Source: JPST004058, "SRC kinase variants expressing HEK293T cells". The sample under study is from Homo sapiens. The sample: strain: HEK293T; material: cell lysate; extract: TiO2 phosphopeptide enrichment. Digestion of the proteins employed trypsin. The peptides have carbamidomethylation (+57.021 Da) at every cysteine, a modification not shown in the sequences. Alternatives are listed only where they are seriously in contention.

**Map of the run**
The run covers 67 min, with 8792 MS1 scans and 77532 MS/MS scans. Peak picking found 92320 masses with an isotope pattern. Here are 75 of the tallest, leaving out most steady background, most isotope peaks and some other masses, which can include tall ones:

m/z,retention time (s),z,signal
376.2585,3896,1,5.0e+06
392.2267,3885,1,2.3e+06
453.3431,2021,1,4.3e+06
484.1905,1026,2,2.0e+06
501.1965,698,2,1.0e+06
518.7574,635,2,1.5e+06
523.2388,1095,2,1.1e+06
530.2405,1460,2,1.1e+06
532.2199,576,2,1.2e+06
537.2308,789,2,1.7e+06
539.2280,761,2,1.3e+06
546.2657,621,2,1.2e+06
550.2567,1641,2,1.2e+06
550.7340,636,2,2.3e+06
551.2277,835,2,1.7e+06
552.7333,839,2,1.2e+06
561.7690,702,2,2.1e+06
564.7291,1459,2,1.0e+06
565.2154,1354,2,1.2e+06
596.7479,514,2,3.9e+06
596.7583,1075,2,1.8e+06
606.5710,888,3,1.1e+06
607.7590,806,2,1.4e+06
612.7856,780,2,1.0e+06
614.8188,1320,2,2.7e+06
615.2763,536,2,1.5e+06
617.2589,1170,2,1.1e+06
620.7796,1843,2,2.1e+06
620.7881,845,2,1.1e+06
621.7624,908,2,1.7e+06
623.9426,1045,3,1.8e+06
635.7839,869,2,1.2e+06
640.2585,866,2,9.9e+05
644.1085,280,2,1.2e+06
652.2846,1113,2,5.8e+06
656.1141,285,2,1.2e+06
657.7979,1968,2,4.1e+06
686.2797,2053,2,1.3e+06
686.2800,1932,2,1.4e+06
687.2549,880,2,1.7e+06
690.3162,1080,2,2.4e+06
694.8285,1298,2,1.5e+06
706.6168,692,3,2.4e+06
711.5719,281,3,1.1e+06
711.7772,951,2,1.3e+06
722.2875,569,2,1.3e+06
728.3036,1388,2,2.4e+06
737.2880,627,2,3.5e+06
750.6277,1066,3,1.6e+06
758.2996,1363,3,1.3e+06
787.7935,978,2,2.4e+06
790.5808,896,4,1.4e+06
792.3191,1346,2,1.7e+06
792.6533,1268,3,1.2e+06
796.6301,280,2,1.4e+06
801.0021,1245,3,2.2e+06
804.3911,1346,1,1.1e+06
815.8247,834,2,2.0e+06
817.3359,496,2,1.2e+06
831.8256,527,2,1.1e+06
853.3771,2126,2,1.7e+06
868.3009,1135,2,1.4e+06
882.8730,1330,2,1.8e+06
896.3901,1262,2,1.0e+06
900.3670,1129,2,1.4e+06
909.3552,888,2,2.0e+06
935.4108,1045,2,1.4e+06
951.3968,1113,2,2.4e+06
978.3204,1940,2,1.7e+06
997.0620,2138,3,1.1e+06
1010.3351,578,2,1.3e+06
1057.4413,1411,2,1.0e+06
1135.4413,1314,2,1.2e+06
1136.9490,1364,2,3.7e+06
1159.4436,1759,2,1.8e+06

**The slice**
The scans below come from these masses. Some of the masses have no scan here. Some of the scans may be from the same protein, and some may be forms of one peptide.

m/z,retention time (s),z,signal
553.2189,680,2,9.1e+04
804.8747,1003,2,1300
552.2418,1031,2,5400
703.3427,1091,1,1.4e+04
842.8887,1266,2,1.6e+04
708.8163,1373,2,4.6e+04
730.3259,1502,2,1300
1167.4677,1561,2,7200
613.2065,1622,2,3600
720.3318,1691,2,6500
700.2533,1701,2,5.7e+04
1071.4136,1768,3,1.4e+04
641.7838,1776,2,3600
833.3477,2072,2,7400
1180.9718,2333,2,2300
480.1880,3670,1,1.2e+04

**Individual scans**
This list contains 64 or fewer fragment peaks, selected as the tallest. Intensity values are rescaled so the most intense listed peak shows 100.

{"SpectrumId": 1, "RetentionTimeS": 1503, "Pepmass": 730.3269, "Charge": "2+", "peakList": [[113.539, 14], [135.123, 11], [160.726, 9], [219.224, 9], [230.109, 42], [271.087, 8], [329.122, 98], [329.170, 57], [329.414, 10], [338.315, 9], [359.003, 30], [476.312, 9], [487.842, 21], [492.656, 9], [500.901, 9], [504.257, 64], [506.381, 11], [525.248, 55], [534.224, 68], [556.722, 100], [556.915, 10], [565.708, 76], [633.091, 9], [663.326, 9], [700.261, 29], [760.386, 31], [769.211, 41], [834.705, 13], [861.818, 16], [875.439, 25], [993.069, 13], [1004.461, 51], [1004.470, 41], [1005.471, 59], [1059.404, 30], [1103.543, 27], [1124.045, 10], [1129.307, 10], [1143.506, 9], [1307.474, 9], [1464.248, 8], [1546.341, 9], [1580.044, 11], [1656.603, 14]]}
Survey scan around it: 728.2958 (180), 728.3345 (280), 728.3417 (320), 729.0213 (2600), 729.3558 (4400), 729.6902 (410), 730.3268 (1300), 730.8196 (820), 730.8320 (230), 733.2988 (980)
Peptide: Y(ph)IVEDTEQINR
Confidence: probable
From: Zinc finger protein 407 (ZNF407, Q9C0G0)
Explained peaks: 329.12: a2 | 700.26: b5 | 760.39: y6 | 875.44: y7 | 1004.46: y8 | 1005.47: y8 13C | 1103.54: y9

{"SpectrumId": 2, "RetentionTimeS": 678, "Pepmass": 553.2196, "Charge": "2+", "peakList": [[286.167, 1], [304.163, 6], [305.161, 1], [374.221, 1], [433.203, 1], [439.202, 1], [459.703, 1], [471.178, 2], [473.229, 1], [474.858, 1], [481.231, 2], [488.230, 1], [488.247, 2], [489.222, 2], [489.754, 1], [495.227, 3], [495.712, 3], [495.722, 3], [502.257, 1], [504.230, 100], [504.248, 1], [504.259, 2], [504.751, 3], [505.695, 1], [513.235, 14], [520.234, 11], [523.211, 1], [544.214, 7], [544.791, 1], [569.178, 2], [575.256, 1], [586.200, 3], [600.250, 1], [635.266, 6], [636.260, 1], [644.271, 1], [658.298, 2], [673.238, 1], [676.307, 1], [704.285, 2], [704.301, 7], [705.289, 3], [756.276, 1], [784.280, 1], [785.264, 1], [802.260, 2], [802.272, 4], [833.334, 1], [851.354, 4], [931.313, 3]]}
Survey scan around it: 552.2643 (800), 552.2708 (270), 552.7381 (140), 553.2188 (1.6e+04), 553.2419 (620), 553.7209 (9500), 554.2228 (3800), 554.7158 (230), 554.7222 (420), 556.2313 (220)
Peptide: RFS(ph)DSEER
Confidence: confident
From: NEDD4-binding protein 1 (N4BP1, O75113)
Explained peaks: 286.17: b2-H2O | 304.16: y2 | 433.20: y3 | 471.18: b3 | 488.23: b4-H3PO4 | 504.23: p-H3PO4++ | 520.23: y4 | 544.21: p-H2O++ | 569.18: b4-NH3 | 575.26: b5-H3PO4 | 586.20: b4 | 635.27: y5 | 673.24: b5 | 704.29: y6-H3PO4 | 704.30: b6-H3PO4 | 784.28: b6-H2O | 785.26: b6-NH3 | 802.26: y6 | 802.27: b6 | 833.33: b7-H3PO4 | 851.35: y7-H3PO4 | 931.31: b7

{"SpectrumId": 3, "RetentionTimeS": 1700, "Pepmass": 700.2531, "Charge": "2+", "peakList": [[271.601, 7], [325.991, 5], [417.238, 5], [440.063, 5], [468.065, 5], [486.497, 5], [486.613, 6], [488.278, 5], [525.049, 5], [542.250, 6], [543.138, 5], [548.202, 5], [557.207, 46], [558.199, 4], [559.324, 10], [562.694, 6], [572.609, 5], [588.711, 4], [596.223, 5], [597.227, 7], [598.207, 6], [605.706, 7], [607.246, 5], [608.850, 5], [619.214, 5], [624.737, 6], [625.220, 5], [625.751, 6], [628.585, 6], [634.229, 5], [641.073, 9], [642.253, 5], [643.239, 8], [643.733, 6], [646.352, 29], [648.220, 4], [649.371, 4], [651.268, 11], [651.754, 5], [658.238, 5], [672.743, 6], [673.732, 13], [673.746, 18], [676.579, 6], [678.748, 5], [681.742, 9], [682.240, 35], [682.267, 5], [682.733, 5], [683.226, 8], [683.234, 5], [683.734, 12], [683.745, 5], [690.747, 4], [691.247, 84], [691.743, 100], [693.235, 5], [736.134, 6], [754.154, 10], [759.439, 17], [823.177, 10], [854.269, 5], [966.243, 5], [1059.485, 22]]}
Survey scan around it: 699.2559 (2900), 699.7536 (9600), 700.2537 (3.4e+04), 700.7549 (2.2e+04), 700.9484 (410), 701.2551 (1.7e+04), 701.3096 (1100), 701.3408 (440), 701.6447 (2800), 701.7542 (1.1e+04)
Peptide: (ac)-MNYTES(ph)S(ph)PLR
Confidence: unlikely
Other possibilities: (ac)-MNYT(ph)ESS(ph)PLR [unlikely]; (ac)-MNY(ph)T(ph)ESSPLR [unlikely]
From: Popeye domain-containing protein 1 (POPDC1, Q8NE79), if the peptide is right
Explained peaks for the leading candidate: 548.20: y8-NH3++ | 651.27: p-H3PO4++ | 691.25: p-H2O++ | 691.74: p-NH3++

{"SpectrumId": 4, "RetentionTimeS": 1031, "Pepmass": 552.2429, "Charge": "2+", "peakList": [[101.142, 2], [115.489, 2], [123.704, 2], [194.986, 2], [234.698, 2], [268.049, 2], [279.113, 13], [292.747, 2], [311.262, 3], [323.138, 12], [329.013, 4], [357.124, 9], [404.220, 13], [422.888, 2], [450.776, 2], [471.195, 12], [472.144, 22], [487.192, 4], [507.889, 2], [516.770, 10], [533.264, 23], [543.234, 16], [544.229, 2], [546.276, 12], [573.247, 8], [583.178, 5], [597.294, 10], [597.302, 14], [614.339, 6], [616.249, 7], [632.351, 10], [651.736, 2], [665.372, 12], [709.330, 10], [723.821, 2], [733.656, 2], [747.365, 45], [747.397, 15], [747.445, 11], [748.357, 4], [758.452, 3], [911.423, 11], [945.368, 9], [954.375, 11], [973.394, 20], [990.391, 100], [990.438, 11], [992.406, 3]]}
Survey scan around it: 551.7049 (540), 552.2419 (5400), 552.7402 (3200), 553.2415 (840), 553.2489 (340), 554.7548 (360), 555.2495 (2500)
Peptide: IY(ph)DVEQTR
Confidence: confident
From: Ras GTPase-activating-like protein IQGAP2 (IQGAP2, Q13576)
Explained peaks: 357.12: b2 | 404.22: y3 | 472.14: b3 | 487.19: y7-NH3++ | 533.26: y4 | 543.23: p-H2O++ | 747.37: y6 | 990.39: y7

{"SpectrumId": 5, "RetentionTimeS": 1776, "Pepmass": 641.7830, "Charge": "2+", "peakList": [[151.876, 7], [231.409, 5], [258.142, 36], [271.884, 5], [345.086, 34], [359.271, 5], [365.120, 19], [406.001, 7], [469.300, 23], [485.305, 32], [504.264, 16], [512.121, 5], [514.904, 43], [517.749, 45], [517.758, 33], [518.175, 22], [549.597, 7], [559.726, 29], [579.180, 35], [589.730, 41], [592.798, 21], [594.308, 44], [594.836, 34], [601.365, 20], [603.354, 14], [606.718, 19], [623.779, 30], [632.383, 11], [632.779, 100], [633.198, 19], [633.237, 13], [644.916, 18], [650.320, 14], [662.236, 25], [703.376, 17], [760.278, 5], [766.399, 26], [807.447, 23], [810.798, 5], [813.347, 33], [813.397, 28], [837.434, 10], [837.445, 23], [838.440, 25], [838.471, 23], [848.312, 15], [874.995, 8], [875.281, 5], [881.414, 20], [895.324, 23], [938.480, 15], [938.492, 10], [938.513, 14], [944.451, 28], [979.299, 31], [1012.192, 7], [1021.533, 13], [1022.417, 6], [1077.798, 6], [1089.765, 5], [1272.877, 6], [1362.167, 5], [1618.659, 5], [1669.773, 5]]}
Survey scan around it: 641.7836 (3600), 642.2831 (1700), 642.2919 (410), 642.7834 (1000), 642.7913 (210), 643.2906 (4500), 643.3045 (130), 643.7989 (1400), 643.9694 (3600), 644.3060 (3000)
Peptide: TY(ph)TAYVDLEK
Confidence: likely
Other possibilities: T(ph)YTAYVDLEK [unlikely]
From: Tyrosine--tRNA ligase, cytoplasmic (YARS1, P54577)
Explained peaks for the leading candidate: 258.14: y2-H2O | 345.09: b2 | 504.26: y4 | 592.80: p-H3PO4++ | 632.78: p-H2O++ | 766.40: y6 | 837.43: y7 | 938.48: y8

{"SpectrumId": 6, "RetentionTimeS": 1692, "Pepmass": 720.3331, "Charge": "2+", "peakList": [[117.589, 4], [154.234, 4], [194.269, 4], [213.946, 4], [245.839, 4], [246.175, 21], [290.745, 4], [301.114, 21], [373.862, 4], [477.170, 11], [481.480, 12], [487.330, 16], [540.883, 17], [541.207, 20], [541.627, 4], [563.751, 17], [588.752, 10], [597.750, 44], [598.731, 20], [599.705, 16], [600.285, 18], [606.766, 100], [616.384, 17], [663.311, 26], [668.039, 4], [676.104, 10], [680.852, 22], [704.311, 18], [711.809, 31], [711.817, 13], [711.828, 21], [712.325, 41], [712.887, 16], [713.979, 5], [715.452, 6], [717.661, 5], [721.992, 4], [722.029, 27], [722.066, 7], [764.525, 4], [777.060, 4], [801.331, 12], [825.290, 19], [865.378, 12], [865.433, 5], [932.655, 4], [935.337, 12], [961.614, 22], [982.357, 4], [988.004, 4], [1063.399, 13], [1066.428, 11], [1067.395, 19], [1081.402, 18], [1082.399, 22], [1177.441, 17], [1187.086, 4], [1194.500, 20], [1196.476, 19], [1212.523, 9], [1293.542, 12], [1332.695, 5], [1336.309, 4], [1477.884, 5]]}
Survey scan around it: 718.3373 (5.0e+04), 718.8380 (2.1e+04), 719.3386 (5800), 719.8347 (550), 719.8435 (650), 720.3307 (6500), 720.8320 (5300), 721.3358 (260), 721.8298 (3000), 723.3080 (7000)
Peptide: NISHY(ph)EEQLVK
Confidence: likely
From: cAMP-dependent protein kinase type II-alpha regulatory subunit (PRKAR2A, P13861), if the peptide is right
Explained peaks: 477.17: b7++ | 487.33: y4 | 541.21: b8++ | 597.75: b9++ | 606.77: y9++ | 663.31: y10++ | 711.82: p-NH3++ | 935.34: b7-H2O | 1063.40: b8-H2O | 1081.40: b8 | 1082.40: b8 13C | 1177.44: b9-NH3 | 1194.50: b9 | 1212.52: y9 | 1293.54: b10

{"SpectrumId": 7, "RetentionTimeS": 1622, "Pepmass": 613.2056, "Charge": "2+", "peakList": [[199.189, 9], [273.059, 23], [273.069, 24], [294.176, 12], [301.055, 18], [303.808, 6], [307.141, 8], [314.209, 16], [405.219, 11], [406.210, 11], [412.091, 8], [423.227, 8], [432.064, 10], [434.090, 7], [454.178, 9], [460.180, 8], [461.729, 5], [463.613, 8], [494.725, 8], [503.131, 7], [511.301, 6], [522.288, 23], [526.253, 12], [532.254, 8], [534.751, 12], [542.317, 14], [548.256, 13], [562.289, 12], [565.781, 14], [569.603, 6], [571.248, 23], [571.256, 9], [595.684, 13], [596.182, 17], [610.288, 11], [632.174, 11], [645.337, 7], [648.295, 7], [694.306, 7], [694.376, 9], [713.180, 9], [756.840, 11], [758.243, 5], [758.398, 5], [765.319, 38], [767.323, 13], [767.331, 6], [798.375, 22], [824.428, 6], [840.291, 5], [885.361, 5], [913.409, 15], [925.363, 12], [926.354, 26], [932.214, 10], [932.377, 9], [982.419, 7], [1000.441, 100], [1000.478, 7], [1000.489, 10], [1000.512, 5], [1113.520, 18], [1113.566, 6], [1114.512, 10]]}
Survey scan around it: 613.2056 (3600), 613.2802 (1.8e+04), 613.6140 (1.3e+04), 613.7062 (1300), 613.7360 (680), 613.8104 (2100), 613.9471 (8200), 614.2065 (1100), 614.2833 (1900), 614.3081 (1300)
Peptide: GY(ph)CY(ph)VEFK
Confidence: confident
From: Spliceosome associated factor 3, U4/U6 recycling protein (SART3, Q15020)
Explained peaks: 273.06: a2 | 294.18: y2 | 301.06: b2 | 405.22: y3-H2O | 423.23: y3 | 454.18: y6-H2O++ | 503.13: int. CY(ph)V | 522.29: y4 | 632.17: int. CY(ph)VE | 765.32: y5 | 925.36: y6 | 932.21: b6

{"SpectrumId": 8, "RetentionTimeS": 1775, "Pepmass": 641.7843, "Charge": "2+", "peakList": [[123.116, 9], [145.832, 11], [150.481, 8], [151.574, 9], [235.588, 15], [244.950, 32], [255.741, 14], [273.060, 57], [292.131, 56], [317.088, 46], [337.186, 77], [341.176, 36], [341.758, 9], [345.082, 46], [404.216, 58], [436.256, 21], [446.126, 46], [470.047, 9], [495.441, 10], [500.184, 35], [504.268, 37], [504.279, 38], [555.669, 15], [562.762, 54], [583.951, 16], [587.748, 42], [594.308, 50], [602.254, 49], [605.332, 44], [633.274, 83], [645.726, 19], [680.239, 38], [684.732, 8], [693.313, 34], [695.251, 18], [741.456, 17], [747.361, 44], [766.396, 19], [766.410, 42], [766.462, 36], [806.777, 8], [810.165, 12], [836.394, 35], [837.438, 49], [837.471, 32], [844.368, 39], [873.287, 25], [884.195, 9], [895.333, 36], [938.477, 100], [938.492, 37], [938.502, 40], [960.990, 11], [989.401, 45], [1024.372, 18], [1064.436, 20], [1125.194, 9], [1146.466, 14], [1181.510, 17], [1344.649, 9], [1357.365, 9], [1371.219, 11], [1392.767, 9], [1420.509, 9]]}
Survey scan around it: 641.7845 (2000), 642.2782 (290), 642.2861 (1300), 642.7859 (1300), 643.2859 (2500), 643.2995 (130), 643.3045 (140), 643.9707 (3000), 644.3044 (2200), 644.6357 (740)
Peptide: TY(ph)TAYVDLEK
Confidence: confident
From: Tyrosine--tRNA ligase, cytoplasmic (YARS1, P54577)
Explained peaks: 317.09: a2 | 345.08: b2 | 446.13: b3 | 504.27: y4 | 633.27: p-NH3++ | 680.24: b5 | 766.40: y6 | 837.44: y7 | 938.48: y8 | 989.40: b8-H2O | 1181.51: y9

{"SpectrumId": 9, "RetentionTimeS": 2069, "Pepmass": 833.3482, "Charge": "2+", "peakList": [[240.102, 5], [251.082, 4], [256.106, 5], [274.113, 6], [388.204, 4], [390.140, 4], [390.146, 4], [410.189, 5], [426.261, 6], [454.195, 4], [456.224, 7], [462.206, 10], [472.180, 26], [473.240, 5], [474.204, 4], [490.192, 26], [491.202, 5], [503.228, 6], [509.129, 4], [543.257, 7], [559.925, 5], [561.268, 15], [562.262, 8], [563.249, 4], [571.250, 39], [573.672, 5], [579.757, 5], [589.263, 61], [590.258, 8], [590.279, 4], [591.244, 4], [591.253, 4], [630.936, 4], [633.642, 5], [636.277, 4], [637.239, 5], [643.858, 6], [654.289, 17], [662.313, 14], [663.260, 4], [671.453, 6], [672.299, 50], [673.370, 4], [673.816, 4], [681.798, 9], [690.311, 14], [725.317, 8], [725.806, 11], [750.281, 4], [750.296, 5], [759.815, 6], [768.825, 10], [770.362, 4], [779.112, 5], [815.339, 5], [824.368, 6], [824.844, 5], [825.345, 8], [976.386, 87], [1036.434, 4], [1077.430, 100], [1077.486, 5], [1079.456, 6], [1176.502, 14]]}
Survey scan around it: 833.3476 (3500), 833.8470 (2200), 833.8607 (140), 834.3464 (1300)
Peptide: ESSWVTPESCLY(ph)K
Confidence: confident
From: Ras GTPase-activating-like protein IQGAP2 (IQGAP2, Q13576)
Explained peaks: 390.14: y2 | 472.18: b4-H2O | 490.19: b4 | 503.23: y3 | 561.27: a5 | 571.25: b5-H2O | 579.76: y9-H2O++ | 589.26: b5 | 662.31: a6 | 663.26: y4 | 672.30: b6-H2O | 681.80: y10++ | 690.31: b6 | 725.32: y11++ | 750.30: y5 | 759.82: y12-H2O++ | 768.83: y12++ | 824.84: p-NH3++ | 825.35: p-NH3++ 13C | 976.39: y7 | 1077.43: y8 | 1176.50: y9

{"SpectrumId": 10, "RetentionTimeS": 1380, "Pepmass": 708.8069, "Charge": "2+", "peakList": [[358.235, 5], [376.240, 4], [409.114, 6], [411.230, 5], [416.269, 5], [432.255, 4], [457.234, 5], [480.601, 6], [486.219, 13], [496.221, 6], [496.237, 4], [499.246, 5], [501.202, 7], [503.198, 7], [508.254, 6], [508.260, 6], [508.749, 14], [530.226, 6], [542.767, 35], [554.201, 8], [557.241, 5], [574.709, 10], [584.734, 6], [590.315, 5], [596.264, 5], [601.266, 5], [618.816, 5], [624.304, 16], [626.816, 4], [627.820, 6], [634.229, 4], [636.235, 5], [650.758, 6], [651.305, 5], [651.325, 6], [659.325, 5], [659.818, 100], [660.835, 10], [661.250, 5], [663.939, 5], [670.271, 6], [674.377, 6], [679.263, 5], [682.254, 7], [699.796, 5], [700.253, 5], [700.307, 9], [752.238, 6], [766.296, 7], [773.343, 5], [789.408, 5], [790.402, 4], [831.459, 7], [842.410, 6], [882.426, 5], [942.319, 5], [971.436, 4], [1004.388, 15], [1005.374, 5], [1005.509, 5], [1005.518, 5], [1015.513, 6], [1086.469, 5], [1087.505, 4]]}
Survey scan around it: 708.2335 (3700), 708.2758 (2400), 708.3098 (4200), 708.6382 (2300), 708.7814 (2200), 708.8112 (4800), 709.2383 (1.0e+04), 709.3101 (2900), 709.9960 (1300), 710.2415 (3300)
Peptide: AYS(ph)PEDLEERK
Confidence: confident
From: Gem-associated protein 6 (GEMIN6, Q8WXD5)
Explained peaks: 432.26: y3 | 499.25: y8-H2O++ | 508.25: y8++ | 530.23: b5-H3PO4 | 542.77: y9-H3PO4++ | 624.30: y10-H3PO4++ | 659.82: p-H3PO4++ | 674.38: y5 | 699.80: p-H2O++ | 789.41: y6 | 1015.51: y8

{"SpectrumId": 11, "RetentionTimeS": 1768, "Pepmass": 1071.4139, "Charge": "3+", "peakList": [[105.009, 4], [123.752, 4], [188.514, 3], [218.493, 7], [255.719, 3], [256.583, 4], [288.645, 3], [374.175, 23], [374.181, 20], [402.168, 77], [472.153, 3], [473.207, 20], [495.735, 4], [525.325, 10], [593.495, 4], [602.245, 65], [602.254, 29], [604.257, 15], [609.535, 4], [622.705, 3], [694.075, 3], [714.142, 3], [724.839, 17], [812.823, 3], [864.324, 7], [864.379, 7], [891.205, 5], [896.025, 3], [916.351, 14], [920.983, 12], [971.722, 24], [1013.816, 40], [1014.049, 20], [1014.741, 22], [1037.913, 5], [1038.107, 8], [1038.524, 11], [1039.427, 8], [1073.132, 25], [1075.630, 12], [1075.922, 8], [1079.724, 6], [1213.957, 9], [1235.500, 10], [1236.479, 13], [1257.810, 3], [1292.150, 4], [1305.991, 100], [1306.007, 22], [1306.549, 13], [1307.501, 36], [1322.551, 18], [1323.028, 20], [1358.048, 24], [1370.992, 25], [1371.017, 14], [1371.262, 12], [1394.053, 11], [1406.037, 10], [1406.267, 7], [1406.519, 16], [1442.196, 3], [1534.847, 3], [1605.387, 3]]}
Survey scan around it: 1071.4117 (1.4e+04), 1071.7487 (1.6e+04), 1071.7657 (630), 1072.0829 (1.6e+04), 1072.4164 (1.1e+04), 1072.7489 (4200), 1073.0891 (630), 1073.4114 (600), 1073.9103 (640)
Peptide: (ac)-MEVAEPSS(ph)PTEEEEEEEEHS(ph)AEPRPR
Confidence: possible
Other possibilities: (ac)-MEVAEPSS(ph)PT(ph)EEEEEEEEHSAEPRPR [unlikely]; (ac)-MEVAEPSSPT(ph)EEEEEEEEHS(ph)AEPRPR [unlikely]
From: BRISC and BRCA1-A complex member 1 (BABAM1, Q9NWV8), if the peptide is right
Explained peaks for the leading candidate: 374.18: a3 | 402.17: b3 | 473.21: b4 | 525.33: y4 | 602.25: b5 | 1213.96: y19++ | 1305.99: y21++ | 1406.04: y23++

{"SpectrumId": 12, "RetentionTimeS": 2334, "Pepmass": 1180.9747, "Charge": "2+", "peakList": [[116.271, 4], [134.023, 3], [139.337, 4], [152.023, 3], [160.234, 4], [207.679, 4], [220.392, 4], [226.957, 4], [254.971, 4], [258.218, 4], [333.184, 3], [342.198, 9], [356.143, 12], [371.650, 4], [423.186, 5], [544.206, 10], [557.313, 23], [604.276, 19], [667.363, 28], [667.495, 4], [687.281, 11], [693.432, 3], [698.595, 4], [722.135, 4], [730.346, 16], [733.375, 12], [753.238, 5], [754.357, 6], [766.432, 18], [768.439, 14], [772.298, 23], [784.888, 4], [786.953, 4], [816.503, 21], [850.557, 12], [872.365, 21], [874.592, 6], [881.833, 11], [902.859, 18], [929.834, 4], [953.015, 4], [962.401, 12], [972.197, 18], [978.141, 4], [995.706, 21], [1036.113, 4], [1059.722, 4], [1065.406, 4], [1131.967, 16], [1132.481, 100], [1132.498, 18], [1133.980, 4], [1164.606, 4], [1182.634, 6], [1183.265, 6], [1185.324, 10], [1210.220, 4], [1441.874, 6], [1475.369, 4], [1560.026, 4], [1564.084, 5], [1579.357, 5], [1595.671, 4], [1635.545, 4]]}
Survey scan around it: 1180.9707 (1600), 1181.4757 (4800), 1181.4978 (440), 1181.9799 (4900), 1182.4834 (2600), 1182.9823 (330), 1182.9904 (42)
Peptide: DDDLVEFSDLES(ph)EDDERPR
Confidence: unlikely
Other possibilities: DDDLVEFS(ph)DLESEDDERPR [unlikely]
From: Chromodomain-helicase-DNA-binding protein 8 (CHD8, Q9HCK8), if the peptide is right
Explained peaks for the leading candidate: 557.31: y4 | 687.28: b6 | 1065.41: y8-H2O | 1131.97: p-H3PO4++

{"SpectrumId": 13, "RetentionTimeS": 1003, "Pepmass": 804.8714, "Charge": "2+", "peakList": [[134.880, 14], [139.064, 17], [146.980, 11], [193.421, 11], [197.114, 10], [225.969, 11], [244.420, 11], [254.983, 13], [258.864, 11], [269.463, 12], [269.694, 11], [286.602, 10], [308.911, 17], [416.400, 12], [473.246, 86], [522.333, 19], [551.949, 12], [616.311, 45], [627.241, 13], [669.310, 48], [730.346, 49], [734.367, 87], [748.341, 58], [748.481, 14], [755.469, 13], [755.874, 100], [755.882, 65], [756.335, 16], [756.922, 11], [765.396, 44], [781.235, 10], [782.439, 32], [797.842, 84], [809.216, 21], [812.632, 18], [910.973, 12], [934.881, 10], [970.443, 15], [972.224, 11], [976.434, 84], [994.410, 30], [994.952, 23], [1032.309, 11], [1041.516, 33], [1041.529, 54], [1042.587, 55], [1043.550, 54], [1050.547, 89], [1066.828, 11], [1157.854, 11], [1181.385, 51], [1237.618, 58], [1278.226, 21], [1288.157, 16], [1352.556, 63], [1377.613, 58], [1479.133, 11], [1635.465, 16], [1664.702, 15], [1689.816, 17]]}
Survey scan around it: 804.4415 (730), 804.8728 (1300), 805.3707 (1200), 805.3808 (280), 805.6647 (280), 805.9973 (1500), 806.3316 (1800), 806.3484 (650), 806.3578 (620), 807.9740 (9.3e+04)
Peptide: KQSGS(ph)PTLDTAPNGR
Confidence: likely
Other possibilities: KQS(ph)GSPTLDTAPNGR [unlikely]
From: Sodium-dependent neutral amino acid transporter B(0)AT2 (SLC6A15, Q9H2J7)
Explained peaks for the leading candidate: 730.35: y7 | 755.88: p-H3PO4++ | 994.41: b9 | 1041.53: y10 | 1377.61: b13

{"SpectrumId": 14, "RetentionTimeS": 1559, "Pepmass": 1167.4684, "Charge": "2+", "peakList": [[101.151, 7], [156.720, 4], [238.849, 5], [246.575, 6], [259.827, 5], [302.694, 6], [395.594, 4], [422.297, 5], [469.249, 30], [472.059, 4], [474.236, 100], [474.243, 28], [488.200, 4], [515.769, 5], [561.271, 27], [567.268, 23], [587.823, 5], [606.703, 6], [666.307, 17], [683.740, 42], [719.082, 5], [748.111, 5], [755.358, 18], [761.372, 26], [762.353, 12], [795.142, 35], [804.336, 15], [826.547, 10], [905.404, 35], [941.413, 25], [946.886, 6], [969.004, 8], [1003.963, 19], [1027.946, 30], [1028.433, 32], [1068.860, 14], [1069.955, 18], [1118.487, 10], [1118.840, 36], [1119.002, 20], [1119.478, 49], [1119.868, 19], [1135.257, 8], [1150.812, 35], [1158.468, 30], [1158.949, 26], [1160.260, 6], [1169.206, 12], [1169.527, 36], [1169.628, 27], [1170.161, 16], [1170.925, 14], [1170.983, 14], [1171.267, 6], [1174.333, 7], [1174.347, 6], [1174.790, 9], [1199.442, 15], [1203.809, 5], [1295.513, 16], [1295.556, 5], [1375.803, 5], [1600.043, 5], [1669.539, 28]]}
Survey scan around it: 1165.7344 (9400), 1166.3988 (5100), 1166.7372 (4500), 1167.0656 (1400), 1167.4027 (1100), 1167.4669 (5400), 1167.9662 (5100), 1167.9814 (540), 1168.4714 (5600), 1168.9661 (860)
Peptide: S(ph)LDGLSEACGGAGSSGSAESGAGGGR
Confidence: unlikely
Other possibilities: SLDGLSEACGGAGSS(ph)GSAESGAGGGR [unlikely]; SLDGLSEACGGAGS(ph)SGSAESGAGGGR [unlikely]
From: BLOC-1-related complex subunit 6 (BORCS6, Q96GS4), if the peptide is right
Explained peaks for the leading candidate: 474.24: y6 | 561.27: y7 | 755.36: b8-H3PO4 | 905.40: y11 | 941.41: y22++ | 1118.49: p-H3PO4++ | 1119.48: y14-NH3 | 1158.47: p-H2O++ | 1158.95: p-NH3++

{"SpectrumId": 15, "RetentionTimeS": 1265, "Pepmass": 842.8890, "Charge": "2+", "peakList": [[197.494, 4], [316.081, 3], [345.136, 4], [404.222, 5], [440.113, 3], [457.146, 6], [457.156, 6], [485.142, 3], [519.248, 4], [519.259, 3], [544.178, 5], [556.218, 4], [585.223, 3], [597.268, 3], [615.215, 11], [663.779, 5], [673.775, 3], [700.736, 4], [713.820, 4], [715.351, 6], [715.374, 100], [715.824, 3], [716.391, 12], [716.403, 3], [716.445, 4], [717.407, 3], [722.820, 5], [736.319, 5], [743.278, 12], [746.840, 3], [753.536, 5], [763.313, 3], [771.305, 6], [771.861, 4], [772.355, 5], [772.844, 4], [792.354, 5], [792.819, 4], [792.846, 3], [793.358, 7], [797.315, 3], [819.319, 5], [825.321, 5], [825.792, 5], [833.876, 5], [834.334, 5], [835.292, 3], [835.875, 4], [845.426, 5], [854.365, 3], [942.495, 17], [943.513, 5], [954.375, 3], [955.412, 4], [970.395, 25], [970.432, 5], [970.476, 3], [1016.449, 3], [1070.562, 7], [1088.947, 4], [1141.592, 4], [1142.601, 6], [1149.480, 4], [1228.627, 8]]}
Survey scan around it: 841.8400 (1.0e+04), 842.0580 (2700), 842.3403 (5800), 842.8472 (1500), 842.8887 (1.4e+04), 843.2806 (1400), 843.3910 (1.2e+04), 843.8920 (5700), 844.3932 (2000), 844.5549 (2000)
Peptide: AAAY(ph)SAQVQPVDGATR
Confidence: confident
From: UPF0488 protein C8orf33 (C8orf33, Q9H7E9)
Explained peaks: 404.22: y4 | 457.15: b4 | 519.25: y5 | 544.18: b5 | 615.22: b6 | 715.37: y7 | 736.32: y13++ | 743.28: b7 | 771.86: y14++ | 825.32: b8-NH3 | 833.88: p-H2O++ | 942.50: y9 | 970.40: b9 | 1070.56: y10 | 1141.59: y11 | 1142.60: y11 13C | 1149.48: b11-NH3 | 1228.63: y12

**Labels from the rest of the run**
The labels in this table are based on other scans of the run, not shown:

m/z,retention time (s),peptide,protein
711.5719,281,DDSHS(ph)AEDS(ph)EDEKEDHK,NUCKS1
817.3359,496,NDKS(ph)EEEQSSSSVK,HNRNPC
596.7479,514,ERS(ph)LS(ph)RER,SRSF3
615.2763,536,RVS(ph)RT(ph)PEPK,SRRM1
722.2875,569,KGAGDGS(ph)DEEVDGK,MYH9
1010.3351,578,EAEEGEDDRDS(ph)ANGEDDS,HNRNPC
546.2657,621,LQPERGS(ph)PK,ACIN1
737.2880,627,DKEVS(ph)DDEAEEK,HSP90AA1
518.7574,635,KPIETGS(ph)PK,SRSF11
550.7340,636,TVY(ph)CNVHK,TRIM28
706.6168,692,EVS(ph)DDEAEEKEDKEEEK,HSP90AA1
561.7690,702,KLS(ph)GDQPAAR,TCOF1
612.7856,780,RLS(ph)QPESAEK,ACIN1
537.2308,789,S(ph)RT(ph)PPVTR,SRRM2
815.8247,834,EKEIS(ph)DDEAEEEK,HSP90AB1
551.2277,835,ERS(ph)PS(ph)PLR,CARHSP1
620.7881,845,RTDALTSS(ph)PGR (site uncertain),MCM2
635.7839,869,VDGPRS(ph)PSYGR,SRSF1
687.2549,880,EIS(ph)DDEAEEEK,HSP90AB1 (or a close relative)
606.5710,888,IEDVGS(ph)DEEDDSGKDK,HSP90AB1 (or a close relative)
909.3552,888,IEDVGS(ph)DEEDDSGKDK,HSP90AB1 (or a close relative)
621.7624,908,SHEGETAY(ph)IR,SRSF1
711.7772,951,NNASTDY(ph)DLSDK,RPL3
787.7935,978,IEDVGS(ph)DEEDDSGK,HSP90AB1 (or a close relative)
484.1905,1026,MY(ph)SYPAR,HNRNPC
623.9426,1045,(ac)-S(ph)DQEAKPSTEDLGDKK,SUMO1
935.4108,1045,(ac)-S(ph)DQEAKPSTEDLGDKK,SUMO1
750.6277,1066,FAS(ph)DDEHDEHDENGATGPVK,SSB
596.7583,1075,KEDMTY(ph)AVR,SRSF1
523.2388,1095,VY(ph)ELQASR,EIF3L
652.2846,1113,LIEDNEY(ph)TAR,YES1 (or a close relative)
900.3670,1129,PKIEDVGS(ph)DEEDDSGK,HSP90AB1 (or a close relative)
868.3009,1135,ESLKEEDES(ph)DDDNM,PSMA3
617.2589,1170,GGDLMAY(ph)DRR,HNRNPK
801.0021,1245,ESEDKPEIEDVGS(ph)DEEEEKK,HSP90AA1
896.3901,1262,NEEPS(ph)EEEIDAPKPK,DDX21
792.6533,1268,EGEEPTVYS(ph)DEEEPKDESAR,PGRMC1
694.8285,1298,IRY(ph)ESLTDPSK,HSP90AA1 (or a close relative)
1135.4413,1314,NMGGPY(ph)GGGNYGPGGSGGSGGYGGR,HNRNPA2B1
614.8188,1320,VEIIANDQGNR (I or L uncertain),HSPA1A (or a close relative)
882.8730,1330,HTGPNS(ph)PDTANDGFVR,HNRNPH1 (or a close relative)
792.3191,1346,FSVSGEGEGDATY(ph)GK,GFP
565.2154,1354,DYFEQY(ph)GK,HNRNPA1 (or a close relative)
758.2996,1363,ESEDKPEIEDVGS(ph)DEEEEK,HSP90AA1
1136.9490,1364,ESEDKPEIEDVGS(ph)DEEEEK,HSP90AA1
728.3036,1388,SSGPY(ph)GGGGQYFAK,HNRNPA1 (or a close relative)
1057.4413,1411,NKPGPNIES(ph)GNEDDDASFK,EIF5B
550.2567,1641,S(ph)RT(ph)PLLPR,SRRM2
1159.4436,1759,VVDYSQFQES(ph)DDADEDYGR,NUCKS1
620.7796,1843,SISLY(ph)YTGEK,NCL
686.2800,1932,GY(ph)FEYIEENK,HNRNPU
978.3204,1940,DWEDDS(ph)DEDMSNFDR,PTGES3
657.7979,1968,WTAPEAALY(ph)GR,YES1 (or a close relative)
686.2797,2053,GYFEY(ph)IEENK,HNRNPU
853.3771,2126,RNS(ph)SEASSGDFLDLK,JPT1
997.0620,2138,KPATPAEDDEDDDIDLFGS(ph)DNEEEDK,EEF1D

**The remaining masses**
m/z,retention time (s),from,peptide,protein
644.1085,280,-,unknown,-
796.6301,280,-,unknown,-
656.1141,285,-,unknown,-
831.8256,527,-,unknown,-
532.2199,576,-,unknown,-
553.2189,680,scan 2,RFS(ph)DSEER,N4BP1
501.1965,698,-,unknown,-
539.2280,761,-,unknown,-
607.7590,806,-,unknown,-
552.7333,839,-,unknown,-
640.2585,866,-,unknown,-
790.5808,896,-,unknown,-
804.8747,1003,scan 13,KQSGS(ph)PTLDTAPNGR (site uncertain),SLC6A15
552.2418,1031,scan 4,IY(ph)DVEQTR,IQGAP2
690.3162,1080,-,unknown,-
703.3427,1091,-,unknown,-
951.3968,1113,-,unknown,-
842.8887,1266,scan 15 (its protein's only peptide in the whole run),AAAY(ph)SAQVQPVDGATR,C8orf33 (rests on one peptide)
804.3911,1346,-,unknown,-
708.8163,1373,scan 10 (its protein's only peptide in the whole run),AYS(ph)PEDLEERK,GEMIN6 (rests on one peptide)
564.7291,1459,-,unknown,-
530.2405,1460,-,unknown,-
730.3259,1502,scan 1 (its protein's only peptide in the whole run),Y(ph)IVEDTEQINR,ZNF407 (rests on one peptide)
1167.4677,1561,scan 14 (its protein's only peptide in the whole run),S(ph)LDGLSEACGGAGSSGSAESGAGGGR (only a guess),"BORCS6, if the peptide is right (rests on one peptide)"
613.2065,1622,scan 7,GY(ph)CY(ph)VEFK,SART3
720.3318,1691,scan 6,NISHY(ph)EEQLVK (uncertain),"PRKAR2A, if the peptide is right"
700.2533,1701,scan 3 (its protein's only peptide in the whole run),(ac)-MNYTES(ph)S(ph)PLR (only a guess),"POPDC1, if the peptide is right (rests on one peptide)"
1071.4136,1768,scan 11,(ac)-MEVAEPSS(ph)PTEEEEEEEEHS(ph)AEPRPR (only a guess),"BABAM1, if the peptide is right"
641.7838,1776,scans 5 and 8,TY(ph)TAYVDLEK,YARS1
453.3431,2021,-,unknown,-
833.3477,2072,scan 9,ESSWVTPESCLY(ph)K,IQGAP2
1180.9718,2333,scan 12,DDDLVEFSDLES(ph)EDDERPR (only a guess),"CHD8, if the peptide is right"
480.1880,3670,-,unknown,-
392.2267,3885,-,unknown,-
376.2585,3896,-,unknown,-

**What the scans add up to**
- Scans 4 and 9: 2 peptides of Ras GTPase-activating-like protein IQGAP2 (IQGAP2, Q13576). These scans cover residues 92-99 and 619-631 of its 1575 residues.